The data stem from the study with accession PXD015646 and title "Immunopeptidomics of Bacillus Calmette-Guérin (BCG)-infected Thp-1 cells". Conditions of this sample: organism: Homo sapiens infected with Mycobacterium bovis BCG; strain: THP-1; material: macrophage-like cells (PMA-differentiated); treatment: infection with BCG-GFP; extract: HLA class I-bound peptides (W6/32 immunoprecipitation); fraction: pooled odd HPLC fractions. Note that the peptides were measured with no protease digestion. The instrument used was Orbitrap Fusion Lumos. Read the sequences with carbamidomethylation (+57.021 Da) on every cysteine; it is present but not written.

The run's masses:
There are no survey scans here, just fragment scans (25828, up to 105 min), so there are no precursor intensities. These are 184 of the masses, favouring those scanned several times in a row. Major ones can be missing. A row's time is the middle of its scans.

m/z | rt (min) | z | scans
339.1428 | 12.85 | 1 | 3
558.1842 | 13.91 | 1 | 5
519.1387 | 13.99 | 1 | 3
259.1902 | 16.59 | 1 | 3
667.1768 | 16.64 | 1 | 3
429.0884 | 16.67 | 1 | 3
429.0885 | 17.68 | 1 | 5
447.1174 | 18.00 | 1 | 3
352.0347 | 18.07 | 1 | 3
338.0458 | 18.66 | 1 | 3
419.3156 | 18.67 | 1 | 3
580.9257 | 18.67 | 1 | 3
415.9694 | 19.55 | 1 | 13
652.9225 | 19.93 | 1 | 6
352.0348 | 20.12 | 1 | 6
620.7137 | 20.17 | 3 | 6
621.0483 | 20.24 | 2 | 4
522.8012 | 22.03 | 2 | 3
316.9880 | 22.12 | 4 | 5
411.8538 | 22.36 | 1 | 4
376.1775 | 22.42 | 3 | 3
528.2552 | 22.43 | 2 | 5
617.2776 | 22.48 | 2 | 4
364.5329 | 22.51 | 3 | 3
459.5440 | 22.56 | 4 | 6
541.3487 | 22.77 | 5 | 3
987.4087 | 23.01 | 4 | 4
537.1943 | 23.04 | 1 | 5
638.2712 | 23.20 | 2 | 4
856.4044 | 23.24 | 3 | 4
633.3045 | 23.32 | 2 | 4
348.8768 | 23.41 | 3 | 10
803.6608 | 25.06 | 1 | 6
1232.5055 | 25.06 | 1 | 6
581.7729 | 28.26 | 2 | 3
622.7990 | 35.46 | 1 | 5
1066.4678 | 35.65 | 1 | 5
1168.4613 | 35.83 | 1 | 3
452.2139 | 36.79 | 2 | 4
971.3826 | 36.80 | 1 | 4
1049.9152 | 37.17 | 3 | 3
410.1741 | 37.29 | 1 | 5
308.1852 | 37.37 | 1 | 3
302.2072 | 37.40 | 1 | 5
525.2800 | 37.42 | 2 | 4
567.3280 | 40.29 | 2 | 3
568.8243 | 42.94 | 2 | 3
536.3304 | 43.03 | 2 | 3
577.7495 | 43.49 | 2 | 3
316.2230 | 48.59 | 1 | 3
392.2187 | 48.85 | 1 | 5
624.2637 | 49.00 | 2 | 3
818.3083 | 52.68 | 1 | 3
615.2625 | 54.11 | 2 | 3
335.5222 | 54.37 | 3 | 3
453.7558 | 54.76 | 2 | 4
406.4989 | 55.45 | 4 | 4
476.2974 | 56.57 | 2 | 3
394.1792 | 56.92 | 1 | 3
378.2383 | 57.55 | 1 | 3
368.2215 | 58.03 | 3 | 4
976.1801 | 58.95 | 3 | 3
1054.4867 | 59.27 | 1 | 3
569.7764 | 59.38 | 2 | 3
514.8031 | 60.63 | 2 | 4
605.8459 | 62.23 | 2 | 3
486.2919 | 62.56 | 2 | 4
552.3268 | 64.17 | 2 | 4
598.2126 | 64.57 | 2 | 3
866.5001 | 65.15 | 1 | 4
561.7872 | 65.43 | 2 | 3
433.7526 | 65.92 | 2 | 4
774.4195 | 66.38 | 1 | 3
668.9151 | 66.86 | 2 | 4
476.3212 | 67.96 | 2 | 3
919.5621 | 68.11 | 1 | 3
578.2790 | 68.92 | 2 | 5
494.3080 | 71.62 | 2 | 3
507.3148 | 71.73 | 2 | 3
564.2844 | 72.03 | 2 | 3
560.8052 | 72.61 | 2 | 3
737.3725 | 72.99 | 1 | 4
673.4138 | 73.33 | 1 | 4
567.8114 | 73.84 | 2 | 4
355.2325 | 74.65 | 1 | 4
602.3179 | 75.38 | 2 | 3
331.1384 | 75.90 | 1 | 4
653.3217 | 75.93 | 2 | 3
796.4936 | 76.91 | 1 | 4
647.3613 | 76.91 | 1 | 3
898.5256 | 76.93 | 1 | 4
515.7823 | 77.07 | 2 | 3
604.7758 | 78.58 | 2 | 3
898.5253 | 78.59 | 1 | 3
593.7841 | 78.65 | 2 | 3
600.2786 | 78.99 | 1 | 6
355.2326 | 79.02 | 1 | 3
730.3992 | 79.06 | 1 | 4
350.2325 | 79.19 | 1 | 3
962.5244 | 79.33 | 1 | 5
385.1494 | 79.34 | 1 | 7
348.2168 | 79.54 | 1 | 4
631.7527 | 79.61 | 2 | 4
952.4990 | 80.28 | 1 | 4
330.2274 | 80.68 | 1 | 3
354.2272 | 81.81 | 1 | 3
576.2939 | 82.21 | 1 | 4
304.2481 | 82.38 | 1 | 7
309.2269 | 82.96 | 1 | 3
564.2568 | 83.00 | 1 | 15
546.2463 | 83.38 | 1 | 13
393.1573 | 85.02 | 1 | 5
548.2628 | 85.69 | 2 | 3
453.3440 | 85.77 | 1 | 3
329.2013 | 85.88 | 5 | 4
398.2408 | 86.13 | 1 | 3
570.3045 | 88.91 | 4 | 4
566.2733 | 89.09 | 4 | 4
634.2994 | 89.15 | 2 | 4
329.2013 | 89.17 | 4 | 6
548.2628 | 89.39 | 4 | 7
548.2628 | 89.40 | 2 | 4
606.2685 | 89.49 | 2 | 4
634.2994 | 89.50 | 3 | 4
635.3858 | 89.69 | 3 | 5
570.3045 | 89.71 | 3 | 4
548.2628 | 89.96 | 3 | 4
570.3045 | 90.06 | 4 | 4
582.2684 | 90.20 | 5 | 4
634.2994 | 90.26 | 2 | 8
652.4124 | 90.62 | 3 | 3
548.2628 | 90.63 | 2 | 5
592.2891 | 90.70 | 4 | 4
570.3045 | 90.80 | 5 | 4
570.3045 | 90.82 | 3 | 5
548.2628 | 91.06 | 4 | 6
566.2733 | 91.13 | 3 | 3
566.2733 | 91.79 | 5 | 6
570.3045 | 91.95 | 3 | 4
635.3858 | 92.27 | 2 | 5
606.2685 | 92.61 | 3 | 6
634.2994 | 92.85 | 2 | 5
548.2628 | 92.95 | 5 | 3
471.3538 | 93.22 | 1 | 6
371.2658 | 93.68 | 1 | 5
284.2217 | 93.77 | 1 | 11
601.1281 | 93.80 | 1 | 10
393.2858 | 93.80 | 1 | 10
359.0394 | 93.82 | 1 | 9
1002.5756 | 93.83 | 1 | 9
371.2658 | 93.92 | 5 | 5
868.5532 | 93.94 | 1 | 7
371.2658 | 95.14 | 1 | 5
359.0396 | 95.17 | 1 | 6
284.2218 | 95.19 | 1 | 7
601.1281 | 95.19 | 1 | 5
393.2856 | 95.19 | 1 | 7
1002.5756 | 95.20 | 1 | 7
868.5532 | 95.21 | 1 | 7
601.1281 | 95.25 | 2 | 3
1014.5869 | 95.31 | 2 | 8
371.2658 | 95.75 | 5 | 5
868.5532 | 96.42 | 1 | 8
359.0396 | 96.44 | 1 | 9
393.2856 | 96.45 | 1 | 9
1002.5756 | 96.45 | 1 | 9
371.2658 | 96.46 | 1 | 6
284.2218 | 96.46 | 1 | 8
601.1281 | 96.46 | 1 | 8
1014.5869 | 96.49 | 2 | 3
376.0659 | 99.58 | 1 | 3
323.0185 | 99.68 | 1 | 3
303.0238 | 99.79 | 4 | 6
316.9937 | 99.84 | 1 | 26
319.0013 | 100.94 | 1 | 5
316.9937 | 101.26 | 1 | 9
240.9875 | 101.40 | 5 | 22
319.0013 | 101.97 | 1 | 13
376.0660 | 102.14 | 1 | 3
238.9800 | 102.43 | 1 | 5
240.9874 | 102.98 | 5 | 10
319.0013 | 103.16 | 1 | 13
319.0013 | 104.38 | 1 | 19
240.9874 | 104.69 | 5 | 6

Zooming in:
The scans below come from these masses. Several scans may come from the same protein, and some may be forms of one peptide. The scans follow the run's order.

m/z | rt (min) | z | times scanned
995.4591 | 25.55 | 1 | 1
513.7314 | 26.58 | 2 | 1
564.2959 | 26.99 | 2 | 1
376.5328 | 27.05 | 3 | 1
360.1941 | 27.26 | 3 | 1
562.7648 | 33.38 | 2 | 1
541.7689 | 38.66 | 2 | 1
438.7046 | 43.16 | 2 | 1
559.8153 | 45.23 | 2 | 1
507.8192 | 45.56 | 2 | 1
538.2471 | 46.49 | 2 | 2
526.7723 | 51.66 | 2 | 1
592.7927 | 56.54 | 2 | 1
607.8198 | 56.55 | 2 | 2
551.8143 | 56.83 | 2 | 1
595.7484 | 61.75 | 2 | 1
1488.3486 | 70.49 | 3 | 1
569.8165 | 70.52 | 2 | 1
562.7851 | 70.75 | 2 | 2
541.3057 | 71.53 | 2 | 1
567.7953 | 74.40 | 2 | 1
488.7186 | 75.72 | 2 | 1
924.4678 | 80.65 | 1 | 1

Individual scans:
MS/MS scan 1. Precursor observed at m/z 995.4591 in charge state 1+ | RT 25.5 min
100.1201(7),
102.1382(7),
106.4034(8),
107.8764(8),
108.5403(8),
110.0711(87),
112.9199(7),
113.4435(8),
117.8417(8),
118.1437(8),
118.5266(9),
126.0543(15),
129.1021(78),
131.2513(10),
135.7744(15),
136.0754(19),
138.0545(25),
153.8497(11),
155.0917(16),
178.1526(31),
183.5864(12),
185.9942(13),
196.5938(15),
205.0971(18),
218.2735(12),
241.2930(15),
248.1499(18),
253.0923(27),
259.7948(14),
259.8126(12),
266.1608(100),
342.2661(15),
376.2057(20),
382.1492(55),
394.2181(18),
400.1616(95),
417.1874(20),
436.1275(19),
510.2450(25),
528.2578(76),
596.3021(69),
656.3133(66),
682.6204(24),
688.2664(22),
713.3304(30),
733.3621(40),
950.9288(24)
Leading candidate: FDHKQGTY
Conf.: 99%
Also possible: none
Peak labels: H immonium (110.07) | Y immonium (136.08) | int DH (253.09) | int HK (266.16) | int HKQ (394.22) | b3 (400.16) | b4-H2O (510.25) | b4 (528.26) | y5 (596.30) | b5 (656.31) | b6 (713.33) | y6 (733.36)

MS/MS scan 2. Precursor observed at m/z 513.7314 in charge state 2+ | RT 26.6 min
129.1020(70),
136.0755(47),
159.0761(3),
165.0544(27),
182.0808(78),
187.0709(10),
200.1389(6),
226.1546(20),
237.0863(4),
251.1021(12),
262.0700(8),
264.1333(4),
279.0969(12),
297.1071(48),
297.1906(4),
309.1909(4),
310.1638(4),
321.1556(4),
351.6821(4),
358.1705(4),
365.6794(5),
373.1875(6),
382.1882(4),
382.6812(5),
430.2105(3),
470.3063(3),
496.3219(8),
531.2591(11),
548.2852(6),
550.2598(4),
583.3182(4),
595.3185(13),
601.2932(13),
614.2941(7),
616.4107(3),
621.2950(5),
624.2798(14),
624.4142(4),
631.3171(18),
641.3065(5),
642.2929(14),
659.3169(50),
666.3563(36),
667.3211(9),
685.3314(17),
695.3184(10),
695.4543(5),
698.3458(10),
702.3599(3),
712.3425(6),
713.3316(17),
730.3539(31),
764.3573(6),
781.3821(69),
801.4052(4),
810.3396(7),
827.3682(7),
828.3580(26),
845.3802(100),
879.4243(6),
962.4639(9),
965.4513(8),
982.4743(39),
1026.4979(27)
Leading candidate: M(+15.99)PKGTQADY
Conf.: 99%
Also possible: none
Peak labels: Y immonium (136.08) | int GT (159.08) | y1 (182.08) | int AD (187.07) | int PK (226.15) | y2-H2O (279.10) | y2 (297.11) | b3-CH4SO (309.19) | b6-H2O^2+ (321.16) | int GTQA (358.17) | b7^2+ (365.68) | b3 (373.19) | y7-H2O^2+ (382.68) | b4 (430.21) | b5 (531.26) | int PKGTQA (583.32) | b6-CH4SO (595.32) | a6 (631.32) | b6-H2O (641.31) | b6-NH3 (642.29) | b6 (659.32) | b7-CH4SO (666.36) | a7 (702.36) | b7-H2O (712.34) | b7-NH3 (713.33) | b7 (730.35) | y7-H2O (764.36) | b8-CH4SO (781.38) | b8-H2O (827.37) | b8-NH3 (828.36) | b8 (845.38) | y8 (879.42)

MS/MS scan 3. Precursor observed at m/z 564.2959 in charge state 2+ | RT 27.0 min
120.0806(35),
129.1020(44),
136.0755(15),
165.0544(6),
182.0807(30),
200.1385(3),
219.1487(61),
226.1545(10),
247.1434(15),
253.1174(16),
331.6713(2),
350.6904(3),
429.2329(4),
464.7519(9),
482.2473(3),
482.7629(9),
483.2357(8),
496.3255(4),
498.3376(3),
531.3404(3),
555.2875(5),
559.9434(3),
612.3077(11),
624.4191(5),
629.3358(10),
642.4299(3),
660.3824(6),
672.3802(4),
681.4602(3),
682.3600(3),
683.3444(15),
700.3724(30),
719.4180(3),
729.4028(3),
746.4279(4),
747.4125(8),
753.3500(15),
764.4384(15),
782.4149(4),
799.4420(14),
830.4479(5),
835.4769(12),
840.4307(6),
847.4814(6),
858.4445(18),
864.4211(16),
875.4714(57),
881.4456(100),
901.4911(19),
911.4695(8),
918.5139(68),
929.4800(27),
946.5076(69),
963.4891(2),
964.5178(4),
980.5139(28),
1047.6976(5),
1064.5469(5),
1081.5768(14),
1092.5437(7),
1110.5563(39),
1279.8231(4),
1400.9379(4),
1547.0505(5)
Leading candidate: FVKRESQAY
Conf.: 99%
Also possible: none
Peak labels: F immonium (120.08) | Y immonium (136.08) | y1 (182.08) | a2 (219.15) | b2 (247.14) | y2 (253.12) | b7-H2O^2+ (429.23) | b8-H2O^2+ (464.75) | y8-NH3^2+ (482.25) | b4 (531.34) | parent-H2O^2+ (555.29) | b5 (660.38) | a6 (719.42) | b6-H2O (729.40) | b6 (747.41) | y6 (753.35) | a7 (847.48) | b7-NH3 (858.44) | y7-NH3 (864.42) | b7 (875.47) | y7 (881.45) | a8 (918.51) | b8-NH3 (929.48) | b8 (946.51) | y8-NH3 (963.49) | y8 (980.51)

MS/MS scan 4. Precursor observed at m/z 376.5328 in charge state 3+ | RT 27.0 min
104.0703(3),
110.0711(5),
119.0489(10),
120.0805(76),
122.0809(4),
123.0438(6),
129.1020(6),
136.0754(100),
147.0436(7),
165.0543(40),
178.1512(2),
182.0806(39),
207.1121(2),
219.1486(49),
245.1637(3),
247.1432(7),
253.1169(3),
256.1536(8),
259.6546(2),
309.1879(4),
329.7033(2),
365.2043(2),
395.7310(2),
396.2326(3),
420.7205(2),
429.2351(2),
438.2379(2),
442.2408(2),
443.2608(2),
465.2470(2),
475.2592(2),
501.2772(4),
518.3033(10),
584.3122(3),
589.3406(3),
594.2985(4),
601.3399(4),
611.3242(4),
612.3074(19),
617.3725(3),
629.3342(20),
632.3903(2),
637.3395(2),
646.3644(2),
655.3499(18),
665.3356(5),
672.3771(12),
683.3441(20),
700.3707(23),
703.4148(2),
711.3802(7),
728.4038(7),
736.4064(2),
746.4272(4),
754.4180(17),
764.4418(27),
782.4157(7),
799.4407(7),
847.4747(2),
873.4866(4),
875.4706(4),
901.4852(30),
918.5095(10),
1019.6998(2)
Leading candidate: NSARSLVAFY
Conf.: 90%
Also possible: none
Peak labels: F immonium (120.08) | Y immonium (136.08) | y1 (182.08) | b9-NH3^2+ (465.25) | a6 (601.34) | b6-H2O (611.32) | b6-NH3 (612.31) | b6 (629.33) | b7-NH3 (711.38) | b7 (728.40) | b8-NH3 (782.42) | b8 (799.44)

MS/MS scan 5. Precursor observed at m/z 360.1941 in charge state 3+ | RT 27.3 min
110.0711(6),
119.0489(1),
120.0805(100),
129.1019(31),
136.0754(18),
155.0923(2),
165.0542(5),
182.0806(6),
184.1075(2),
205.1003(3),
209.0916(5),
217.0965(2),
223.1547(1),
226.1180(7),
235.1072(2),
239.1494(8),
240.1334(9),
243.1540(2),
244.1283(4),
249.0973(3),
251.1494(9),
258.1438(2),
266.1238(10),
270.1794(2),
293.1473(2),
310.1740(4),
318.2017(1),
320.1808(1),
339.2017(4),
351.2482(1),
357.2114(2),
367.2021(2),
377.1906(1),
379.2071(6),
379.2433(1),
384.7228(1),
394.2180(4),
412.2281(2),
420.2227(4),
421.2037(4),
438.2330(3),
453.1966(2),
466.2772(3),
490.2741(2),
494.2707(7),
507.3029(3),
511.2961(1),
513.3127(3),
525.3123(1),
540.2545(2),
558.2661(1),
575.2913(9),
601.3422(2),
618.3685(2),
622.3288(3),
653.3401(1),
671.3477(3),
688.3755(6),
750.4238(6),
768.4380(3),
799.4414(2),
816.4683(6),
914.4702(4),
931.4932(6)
Leading candidate: FDKLHQKY
Conf.: 99%
Also possible: none
Peak labels: H immonium (110.07) | F immonium (120.08) | Y immonium (136.08) | y1 (182.08) | int LH-CO (223.15) | a2 (235.11) | b4-NH3^2+ (244.13) | int LH (251.15) | int HQ (266.12) | y2-NH3 (293.15) | y2 (310.17) | int DKL (357.21) | int LHQ (379.21) | int KLH (379.24) | int HQK (394.22) | y3-H2O (420.22) | y3-NH3 (421.20) | y3 (438.23) | int DKLH (494.27) | int KLHQ (507.30) | y4-NH3 (558.27) | y4 (575.29) | y5-NH3 (671.35) | y5 (688.38) | y6-NH3 (799.44) | y6 (816.47) | y7-NH3 (914.47) | y7 (931.49)

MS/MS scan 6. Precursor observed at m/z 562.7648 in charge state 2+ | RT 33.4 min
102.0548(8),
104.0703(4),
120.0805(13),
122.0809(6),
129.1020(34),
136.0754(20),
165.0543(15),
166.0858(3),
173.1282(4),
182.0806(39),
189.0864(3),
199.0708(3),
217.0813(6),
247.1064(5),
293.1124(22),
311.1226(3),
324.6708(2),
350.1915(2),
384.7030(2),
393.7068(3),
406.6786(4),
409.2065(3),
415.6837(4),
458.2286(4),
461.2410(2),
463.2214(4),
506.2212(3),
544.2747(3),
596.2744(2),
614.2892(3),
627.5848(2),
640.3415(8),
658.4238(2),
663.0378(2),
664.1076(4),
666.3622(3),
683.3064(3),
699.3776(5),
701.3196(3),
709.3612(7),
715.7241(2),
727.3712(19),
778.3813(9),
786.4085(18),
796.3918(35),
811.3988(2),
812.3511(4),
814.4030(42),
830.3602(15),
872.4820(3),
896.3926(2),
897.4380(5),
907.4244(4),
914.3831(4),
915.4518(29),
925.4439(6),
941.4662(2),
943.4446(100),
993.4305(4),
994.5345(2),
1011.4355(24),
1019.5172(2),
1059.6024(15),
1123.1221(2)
Leading candidate: LPREGSSSEY
Conf.: 99%
Also possible: none
Peak labels: E immonium (102.05) | Y immonium (136.08) | y1 (182.08) | int SE-CO (189.09) | int SE-H2O (199.07) | int SE (217.08) | y2-H2O (293.11) | y2 (311.12) | b9-H2O^2+ (463.22) | y9^2+ (506.22) | int PREGSS (614.29) | b6 (640.34) | a7 (699.38) | b7-H2O (709.36) | b7 (727.37) | a8 (786.41) | b8-H2O (796.39) | b8 (814.40) | y8 (914.38) | a9 (915.45) | b9 (943.44) | y9-H2O (993.43) | y9 (1011.44)

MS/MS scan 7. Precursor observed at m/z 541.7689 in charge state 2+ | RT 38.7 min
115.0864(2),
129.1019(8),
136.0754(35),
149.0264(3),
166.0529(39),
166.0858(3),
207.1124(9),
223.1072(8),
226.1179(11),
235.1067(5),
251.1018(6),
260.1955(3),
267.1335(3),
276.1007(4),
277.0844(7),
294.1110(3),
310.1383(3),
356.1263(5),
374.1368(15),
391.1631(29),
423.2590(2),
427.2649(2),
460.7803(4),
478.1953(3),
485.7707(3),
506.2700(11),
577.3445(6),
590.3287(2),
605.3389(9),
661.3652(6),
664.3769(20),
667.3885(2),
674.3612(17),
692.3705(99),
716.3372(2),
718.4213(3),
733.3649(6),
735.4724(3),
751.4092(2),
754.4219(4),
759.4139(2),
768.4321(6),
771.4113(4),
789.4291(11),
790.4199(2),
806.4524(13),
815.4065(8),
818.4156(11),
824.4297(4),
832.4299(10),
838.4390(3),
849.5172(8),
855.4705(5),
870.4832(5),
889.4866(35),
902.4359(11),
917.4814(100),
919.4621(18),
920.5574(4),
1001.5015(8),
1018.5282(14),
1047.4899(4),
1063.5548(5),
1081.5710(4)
Leading candidate: YSVRVSPQM(+15.99)
Conf.: 99%
Also possible: none
Peak labels: Y immonium (136.08) | y1 (166.05) | a2 (223.11) | int PQ (226.12) | b2 (251.10) | y2-H2O (276.10) | y2-NH3 (277.08) | y2 (294.11) | y3-NH3 (374.14) | y3 (391.16) | y4 (478.20) | b4 (506.27) | a5 (577.34) | b5 (605.34) | a6 (664.38) | b6-H2O (674.36) | b6 (692.37) | y6-NH3 (716.34) | y6 (733.36) | y7-CH4SO (768.43) | b7-H2O (771.41) | b7 (789.43) | y7-NH3 (815.41) | y7 (832.43) | y8-CH4SO (855.47) | a8 (889.49) | y8-NH3 (902.44) | b8 (917.48) | y8 (919.46)
Looks chimeric with: YANAKIYKL, 2+, precursor 542.31. Ions: b2 (235.11) | y2 (260.20) | y3 (423.26) | b6 (661.37) | y6 (735.47) | b7 (824.43) | y7 (849.52) | y8 (920.56)

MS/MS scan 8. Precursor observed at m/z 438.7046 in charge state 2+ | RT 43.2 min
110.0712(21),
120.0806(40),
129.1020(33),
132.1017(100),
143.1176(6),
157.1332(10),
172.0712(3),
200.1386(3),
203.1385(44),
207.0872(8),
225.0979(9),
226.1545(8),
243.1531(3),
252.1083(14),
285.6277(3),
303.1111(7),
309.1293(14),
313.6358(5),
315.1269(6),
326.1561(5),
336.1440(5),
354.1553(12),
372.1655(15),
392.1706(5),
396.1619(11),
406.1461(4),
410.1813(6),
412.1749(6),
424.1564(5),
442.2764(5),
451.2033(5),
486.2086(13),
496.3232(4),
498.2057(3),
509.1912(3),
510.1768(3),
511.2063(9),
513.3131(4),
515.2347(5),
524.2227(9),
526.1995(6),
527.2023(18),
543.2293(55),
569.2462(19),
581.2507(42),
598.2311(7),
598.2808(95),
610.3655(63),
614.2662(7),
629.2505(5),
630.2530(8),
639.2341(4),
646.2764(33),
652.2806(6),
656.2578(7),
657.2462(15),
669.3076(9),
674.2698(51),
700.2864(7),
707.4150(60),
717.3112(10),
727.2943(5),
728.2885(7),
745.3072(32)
Leading candidate: no reliable match

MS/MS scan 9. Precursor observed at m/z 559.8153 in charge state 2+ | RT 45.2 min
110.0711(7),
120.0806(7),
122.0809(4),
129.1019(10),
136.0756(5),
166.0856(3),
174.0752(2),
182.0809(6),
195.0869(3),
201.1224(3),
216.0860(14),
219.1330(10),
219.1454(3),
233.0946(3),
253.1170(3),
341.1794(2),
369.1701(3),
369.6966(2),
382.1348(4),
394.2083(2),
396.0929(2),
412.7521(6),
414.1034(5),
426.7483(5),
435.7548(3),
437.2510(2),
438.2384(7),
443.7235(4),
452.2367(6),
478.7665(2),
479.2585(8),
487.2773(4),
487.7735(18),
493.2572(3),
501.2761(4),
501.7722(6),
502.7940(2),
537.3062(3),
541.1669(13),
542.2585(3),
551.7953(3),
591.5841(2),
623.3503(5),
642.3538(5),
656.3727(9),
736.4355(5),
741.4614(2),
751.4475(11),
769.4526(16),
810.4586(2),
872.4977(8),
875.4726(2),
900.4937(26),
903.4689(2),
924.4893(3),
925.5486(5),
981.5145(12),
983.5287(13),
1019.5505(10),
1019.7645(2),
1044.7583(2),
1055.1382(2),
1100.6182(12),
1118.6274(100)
Leading candidate: RLEEKLMTV
Conf.: 98%
Also possible: none
Peak labels: y2-H2O (201.12) | y2 (219.13) | b8^2+ (501.28) | b5 (656.37) | a6 (741.46) | b6-H2O (751.45) | b6 (769.45) | a7 (872.50) | b7 (900.49) | b8-H2O (983.53)

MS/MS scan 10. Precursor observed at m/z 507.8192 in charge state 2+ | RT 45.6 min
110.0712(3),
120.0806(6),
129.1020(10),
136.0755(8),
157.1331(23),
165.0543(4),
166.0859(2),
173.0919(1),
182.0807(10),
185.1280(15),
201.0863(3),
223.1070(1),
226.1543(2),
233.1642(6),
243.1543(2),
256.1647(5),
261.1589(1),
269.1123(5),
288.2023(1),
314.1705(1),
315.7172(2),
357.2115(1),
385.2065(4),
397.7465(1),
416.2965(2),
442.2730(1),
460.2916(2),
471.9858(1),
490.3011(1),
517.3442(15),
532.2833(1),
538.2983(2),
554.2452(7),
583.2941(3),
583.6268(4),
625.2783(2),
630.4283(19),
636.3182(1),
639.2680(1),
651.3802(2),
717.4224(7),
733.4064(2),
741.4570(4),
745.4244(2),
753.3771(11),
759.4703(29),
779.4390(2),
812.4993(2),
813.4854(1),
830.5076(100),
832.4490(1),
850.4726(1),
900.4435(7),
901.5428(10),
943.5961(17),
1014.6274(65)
Leading candidate: ALAELTKRL
Conf.: 99%
Also possible: none
Peak labels: a2 (157.13) | int AE-CO (173.09) | b2 (185.13) | int AE (201.09) | b3 (256.16) | y2 (288.20) | int LAE (314.17) | y5^2+ (315.72) | a4 (357.21) | b4 (385.21) | y3 (416.30) | b8^2+ (442.27) | y4 (517.34) | y5 (630.43) | y6-H2O (741.46) | y6 (759.47) | y7-H2O (812.50) | y7-NH3 (813.49) | y7 (830.51) | y8 (943.60) | parent (1014.63)

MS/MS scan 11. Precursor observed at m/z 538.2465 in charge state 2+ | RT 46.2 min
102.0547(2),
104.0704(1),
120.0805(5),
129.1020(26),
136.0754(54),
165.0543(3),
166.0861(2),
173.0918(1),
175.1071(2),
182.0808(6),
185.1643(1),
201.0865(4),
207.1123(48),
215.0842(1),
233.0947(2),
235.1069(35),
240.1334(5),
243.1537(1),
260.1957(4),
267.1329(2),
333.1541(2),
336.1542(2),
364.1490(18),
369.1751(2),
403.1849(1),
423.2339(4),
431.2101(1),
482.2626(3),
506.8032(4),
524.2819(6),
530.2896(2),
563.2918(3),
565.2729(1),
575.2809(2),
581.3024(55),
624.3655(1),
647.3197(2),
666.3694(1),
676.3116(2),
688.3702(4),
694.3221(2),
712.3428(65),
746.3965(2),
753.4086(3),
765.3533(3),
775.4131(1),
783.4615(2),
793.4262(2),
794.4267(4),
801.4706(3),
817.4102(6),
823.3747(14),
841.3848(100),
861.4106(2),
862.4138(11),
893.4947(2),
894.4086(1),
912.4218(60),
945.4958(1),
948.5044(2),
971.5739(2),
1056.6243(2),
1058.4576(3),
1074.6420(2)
Leading candidate: YAEMGTRTF
Conf.: 99%
Also possible: none
Peak labels: E immonium (102.05) | F immonium (120.08) | Y immonium (136.08) | y1 (166.09) | int AE-CO (173.09) | int AE (201.09) | a2 (207.11) | b2 (235.11) | y2 (267.13) | a3 (336.15) | b3 (364.15) | y3 (423.23) | y4 (524.28) | y5-H2O (563.29) | y5 (581.30) | y6 (712.34) | y7-H2O (823.37) | y7 (841.38) | y8-H2O (894.41) | y8 (912.42)

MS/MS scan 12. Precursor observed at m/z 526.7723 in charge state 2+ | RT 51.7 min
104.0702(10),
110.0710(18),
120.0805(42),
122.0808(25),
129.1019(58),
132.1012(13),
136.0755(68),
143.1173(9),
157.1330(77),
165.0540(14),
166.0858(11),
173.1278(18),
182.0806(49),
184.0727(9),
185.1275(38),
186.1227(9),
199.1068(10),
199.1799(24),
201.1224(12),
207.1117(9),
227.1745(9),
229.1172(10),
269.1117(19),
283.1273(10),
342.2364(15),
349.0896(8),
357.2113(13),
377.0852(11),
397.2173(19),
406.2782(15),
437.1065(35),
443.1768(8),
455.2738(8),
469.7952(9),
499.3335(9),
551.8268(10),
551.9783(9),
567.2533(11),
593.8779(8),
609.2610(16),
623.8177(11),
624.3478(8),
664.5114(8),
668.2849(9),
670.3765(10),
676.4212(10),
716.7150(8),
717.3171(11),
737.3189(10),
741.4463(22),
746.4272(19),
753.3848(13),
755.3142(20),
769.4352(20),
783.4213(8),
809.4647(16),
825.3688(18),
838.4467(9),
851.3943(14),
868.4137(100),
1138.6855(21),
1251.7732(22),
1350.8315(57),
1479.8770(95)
Leading candidate: ALDENLHQL
Conf.: 99%
Also possible: none
Peak labels: H immonium (110.07) | y1 (132.10) | a2 (157.13) | b2 (185.13) | y3 (397.22) | y5 (624.35) | y6 (753.38) | y7 (868.41)

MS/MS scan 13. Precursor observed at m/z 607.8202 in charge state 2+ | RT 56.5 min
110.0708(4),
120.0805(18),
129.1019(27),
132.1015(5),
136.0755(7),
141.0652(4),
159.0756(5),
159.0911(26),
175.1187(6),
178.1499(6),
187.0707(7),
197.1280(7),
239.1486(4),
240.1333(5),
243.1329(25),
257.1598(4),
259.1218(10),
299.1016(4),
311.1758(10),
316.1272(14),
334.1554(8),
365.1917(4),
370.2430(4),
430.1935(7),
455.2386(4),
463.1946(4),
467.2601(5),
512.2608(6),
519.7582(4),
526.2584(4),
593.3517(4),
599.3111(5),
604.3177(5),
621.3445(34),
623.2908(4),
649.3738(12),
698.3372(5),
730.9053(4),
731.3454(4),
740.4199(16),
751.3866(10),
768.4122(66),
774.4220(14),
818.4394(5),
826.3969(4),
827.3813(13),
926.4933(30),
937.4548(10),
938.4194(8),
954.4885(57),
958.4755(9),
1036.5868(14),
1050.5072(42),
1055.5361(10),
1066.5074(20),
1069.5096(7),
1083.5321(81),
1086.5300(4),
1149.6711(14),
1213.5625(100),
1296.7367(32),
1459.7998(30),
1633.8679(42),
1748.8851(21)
Leading candidate: KQLNHFWEI
Conf.: 99%
Also possible: none
Peak labels: H immonium (110.07) | F immonium (120.08) | y1 (132.10) | W immonium (159.09) | b2-H2O (239.15) | b2-NH3 (240.13) | y2-H2O (243.13) | b2 (257.16) | b5^2+ (311.18) | int WE (316.13) | int FW (334.16) | int LNH (365.19) | b3 (370.24) | int FWE (463.19) | b4-NH3 (467.26) | int LNHF (512.26) | a5 (593.35) | b5-NH3 (604.32) | b5 (621.34) | y5 (731.35) | a6 (740.42) | b6-NH3 (751.39) | b6 (768.41) | y6-H2O (827.38) | a7 (926.49) | b7 (954.49) | y7 (958.48) | a8 (1055.54) | b8-NH3 (1066.51) | y8-NH3 (1069.51) | b8 (1083.53) | y8 (1086.53)

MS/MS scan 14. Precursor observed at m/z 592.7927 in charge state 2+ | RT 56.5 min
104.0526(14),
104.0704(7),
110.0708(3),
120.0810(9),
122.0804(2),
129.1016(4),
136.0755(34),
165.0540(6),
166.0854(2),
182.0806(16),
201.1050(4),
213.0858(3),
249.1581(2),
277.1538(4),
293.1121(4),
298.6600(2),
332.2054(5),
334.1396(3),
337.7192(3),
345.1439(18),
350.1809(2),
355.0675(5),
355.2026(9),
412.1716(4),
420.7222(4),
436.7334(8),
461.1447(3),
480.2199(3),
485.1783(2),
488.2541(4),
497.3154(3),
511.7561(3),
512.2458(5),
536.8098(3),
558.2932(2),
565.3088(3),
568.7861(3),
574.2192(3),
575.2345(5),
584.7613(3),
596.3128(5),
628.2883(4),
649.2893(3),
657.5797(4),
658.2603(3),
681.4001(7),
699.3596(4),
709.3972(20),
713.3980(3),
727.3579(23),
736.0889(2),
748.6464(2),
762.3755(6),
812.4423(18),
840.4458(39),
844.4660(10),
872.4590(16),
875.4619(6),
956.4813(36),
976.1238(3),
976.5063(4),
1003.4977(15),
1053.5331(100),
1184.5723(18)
Leading candidate: MPDQRVIYY
Conf.: 99%
Also possible: none
Peak labels: M immonium (104.05) | Y immonium (136.08) | y1 (182.08) | a2 (201.11) | int PD (213.09) | int IY-CO (249.16) | int IY (277.15) | y2 (345.14) | b7^2+ (420.72) | int QRVI (497.32) | int PDQRV (596.31) | b5 (628.29) | a6 (699.36) | int PDQRVI (709.40) | y5 (713.40) | b6 (727.36) | a7 (812.44) | b7 (840.45) | y7 (956.48) | b8 (1003.50) | y8 (1053.53) | parent (1184.57)

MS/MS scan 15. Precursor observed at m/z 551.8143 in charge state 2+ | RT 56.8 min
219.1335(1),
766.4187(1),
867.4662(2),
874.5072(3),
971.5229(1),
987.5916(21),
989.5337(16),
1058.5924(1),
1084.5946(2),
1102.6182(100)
Leading candidate: DIRRELSTL
Conf.: 90%
Also possible: none
Peak labels: b6-NH3 (766.42) | y7 (874.51) | b8 (971.52) | y8 (987.59) | parent (1102.62)

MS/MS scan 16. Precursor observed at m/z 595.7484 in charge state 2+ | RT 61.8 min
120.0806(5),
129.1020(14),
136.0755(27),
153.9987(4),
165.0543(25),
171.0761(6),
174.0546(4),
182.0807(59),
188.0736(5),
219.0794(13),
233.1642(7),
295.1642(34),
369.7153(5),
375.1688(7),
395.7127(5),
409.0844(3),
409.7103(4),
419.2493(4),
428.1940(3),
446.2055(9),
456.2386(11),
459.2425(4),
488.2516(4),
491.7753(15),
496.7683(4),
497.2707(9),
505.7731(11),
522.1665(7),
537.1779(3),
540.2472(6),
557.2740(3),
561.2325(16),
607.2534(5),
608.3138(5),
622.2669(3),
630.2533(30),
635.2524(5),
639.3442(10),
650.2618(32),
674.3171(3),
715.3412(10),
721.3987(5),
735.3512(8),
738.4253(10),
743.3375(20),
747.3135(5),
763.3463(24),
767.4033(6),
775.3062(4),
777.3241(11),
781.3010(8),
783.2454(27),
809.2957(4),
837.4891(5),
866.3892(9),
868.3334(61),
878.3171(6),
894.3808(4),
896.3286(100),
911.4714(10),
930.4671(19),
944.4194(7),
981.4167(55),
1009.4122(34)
Leading candidate: unassigned

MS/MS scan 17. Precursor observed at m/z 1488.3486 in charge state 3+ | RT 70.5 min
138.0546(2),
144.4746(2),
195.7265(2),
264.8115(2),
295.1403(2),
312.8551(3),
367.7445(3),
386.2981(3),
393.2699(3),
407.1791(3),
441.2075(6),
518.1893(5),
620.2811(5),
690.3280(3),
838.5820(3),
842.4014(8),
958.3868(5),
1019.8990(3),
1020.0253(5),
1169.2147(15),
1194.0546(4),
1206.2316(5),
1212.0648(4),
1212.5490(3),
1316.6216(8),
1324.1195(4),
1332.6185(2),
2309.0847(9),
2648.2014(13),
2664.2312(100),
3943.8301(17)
Leading candidate: no confident match

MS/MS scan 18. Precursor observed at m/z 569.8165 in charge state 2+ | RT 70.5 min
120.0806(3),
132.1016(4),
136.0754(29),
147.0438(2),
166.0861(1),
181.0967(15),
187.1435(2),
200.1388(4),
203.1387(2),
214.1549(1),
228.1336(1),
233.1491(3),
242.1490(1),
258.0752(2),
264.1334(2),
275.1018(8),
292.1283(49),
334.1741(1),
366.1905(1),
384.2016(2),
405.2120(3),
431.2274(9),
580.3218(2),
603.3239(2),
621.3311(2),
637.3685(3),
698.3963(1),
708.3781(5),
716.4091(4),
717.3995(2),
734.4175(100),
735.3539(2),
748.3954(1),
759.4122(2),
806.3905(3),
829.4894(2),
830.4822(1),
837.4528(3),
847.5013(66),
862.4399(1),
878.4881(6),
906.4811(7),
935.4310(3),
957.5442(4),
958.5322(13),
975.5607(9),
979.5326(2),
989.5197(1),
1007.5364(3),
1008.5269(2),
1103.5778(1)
Leading candidate: YQIPRTFTL
Conf.: 99%
Also possible: none
Peak labels: F immonium (120.08) | y1 (132.10) | Y immonium (136.08) | int QI-CO (214.15) | y2 (233.15) | int QI (242.15) | a2 (264.13) | b2-NH3 (275.10) | b2 (292.13) | b3 (405.21) | int PRTFT (603.32) | y5 (637.37) | y6-H2O (716.41) | y6 (734.42) | b6 (759.41) | y7-H2O (829.49) | y7-NH3 (830.48) | y7 (847.50) | a7 (878.49) | b7 (906.48) | y8-H2O (957.54) | y8-NH3 (958.53) | y8 (975.56) | a8 (979.53) | b8-H2O (989.52) | b8 (1007.54)

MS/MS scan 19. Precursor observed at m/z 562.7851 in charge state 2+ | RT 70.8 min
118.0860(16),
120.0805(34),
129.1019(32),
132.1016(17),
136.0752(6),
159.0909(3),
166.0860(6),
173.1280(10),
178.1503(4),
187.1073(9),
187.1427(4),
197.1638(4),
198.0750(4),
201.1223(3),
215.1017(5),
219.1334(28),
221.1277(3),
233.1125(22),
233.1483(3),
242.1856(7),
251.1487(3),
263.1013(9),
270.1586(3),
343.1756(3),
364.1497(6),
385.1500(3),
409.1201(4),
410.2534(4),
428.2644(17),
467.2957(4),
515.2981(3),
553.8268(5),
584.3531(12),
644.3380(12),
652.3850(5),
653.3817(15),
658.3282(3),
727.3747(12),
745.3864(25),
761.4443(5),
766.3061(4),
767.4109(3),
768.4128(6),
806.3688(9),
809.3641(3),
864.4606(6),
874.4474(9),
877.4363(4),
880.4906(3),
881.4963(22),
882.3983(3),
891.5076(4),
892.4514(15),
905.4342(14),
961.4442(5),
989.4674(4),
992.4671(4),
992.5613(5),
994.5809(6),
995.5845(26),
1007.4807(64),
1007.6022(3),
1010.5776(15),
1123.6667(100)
Leading candidate: KLWSETFDV
Conf.: 99%
Also possible: none
Peak labels: y1 (118.09) | F immonium (120.08) | W immonium (159.09) | y2-H2O (215.10) | y2 (233.11) | b2 (242.19) | int TFD (364.15) | b3-H2O (410.25) | b3 (428.26) | b4 (515.30) | b5 (644.34) | b6-H2O (727.37) | b6 (745.39) | a7 (864.46) | b7-H2O (874.45) | b7 (892.45) | b8-H2O (989.47) | b8 (1007.48)

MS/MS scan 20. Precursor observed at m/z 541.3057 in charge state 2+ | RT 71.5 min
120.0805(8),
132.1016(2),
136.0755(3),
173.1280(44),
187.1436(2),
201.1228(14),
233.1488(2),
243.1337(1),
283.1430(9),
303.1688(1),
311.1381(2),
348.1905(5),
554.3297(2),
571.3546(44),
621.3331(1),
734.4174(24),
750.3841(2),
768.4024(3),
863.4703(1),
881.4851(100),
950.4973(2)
Leading candidate: SIFYPRVSL
Conf.: 99%
Also possible: none
Peak labels: F immonium (120.08) | y1 (132.10) | Y immonium (136.08) | a2 (173.13) | b2 (201.12) | int FY-CO (283.14) | int FY (311.14) | b3 (348.19) | y5-NH3 (554.33) | y5 (571.35) | y6 (734.42) | b7 (863.47) | y7 (881.49)

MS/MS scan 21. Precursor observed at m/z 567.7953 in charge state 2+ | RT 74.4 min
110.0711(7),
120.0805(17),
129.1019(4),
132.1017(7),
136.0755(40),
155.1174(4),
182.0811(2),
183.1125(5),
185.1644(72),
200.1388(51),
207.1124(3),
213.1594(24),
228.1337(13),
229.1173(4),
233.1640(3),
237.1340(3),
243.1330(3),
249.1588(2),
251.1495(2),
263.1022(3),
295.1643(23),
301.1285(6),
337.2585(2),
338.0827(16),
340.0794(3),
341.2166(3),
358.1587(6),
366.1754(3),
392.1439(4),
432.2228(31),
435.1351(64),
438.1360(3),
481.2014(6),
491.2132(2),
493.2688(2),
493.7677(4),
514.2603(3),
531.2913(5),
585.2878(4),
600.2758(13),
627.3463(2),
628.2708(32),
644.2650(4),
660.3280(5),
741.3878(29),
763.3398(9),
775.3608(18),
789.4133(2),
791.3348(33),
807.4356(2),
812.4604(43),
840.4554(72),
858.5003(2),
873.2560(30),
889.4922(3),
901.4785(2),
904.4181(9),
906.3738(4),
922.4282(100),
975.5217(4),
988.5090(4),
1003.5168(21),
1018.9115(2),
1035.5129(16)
Leading candidate: VIFDEVHYL
Conf.: 50%
Also possible: VIFDEVHYI 50%
Peak labels (best match): H immonium (110.07) | F immonium (120.08) | y1 (132.10) | Y immonium (136.08) | a2 (185.16) | b2 (213.16) | int EV (229.12) | int VH (237.13) | int FD (263.10) | y2 (295.16) | int HY (301.13) | int EVH (366.18) | int FDE (392.14) | y3 (432.22) | int DEVH (481.20) | int FDEV (491.21) | y4 (531.29) | y5 (660.33) | y6 (775.36) | y7-H2O (904.42) | y7 (922.43) | y8 (1035.51)
Looks chimeric with: RLDELGGVYL, 2+, precursor 567.81. Ions: b4 (514.26) | b5 (627.35) | b7 (741.39) | b8 (840.46) | b9 (1003.52)

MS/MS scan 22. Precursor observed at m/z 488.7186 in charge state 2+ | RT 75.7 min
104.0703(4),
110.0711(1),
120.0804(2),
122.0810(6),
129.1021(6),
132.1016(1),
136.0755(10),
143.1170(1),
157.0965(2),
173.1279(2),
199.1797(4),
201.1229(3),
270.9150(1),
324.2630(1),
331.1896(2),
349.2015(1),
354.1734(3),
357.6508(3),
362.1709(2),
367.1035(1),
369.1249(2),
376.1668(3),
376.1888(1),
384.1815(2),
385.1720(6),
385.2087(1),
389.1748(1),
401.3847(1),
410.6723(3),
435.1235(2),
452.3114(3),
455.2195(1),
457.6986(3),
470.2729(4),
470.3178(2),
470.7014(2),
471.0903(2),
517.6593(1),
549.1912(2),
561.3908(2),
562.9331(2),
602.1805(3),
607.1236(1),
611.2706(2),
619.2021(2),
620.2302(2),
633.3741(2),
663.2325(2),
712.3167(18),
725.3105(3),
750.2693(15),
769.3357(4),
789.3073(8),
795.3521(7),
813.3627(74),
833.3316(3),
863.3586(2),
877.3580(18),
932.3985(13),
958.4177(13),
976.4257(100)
Leading candidate: not identified

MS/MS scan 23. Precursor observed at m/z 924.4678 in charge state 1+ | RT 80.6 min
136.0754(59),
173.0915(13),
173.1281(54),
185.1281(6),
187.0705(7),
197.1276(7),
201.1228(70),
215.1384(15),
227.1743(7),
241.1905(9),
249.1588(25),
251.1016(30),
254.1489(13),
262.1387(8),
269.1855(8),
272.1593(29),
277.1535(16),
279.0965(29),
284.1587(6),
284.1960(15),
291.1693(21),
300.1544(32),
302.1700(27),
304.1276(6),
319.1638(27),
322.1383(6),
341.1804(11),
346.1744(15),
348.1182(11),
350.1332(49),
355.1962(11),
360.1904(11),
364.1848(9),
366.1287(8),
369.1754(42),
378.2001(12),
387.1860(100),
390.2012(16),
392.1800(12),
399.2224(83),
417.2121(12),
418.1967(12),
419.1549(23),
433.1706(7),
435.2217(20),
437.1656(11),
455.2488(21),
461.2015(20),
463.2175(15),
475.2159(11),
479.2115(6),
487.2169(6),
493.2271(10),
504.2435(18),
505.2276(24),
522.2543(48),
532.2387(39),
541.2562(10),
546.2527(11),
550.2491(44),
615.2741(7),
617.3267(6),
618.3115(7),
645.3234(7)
Leading candidate: SLADYITAA
Conf.: 99%
Also possible: none
Peak labels: Y immonium (136.08) | a2 (173.13) | b2 (201.12) | y3 (262.14) | b3 (272.16) | int LAD (300.15) | int ADY (350.13) | int YIT-H2O (360.19) | b4-H2O (369.18) | int YIT (378.20) | b4 (387.19) | int DYI (392.18) | int LADY (463.22) | int DYIT (493.23) | a5 (522.25) | b5-H2O (532.24) | b5 (550.25) | b6-H2O (645.32)

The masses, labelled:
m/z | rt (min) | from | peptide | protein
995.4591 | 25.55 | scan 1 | FDHKQGTY | EIF3CL (or a close relative)
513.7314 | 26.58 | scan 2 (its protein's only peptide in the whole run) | M(+15.99)PKGTQADY | SIGLEC10 (rests on one peptide)
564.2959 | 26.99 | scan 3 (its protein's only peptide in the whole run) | FVKRESQAY | SCRN2 (rests on one peptide)
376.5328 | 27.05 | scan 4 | NSARSLVAFY | -
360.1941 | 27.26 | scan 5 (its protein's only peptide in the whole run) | FDKLHQKY | HJURP (rests on one peptide)
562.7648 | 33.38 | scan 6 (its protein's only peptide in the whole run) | LPREGSSSEY | ZCCHC14 (rests on one peptide)
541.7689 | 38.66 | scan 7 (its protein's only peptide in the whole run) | YSVRVSPQM(+15.99) | RCL1 (rests on one peptide)
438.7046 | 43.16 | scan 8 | unlabelled | -
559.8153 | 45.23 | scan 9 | RLEEKLMTV | PLCB3
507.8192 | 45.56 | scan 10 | ALAELTKRL | SKIC2
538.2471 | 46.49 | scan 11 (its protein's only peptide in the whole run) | YAEMGTRTF | UGGT2 (rests on one peptide)
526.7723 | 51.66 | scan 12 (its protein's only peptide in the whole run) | ALDENLHQL | ABCA13 (rests on one peptide)
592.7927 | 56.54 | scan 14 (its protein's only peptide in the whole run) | MPDQRVIYY | CPAP (rests on one peptide)
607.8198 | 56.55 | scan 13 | KQLNHFWEI | XRCC5
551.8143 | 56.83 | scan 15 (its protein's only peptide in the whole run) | DIRRELSTL | Uncharacterized protein (A0A1A2YBA7) (rests on one peptide)
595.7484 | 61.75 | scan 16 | unlabelled | -
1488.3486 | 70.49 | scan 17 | unlabelled | -
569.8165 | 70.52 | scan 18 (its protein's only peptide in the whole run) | YQIPRTFTL | GAB2 (rests on one peptide)
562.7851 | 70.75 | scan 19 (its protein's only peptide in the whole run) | KLWSETFDV | ARHGEF3 (rests on one peptide)
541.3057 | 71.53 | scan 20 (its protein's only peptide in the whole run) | SIFYPRVSL | AGTRAP (rests on one peptide)
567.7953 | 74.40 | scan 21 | VIFDEVHYL (I or L uncertain) | SKIC2 (or a close relative)
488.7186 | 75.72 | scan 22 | unlabelled | -
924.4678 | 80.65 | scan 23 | SLADYITAA | MCM7

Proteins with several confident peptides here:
- Scans 10 and 21: 2 peptides of Superkiller complex protein 2 (SKIC2, Q15477, Homo sapiens). These scans cover residues 420-428 and 785-793 of its 1246 residues. 1 of the peptides could also come from a close relative.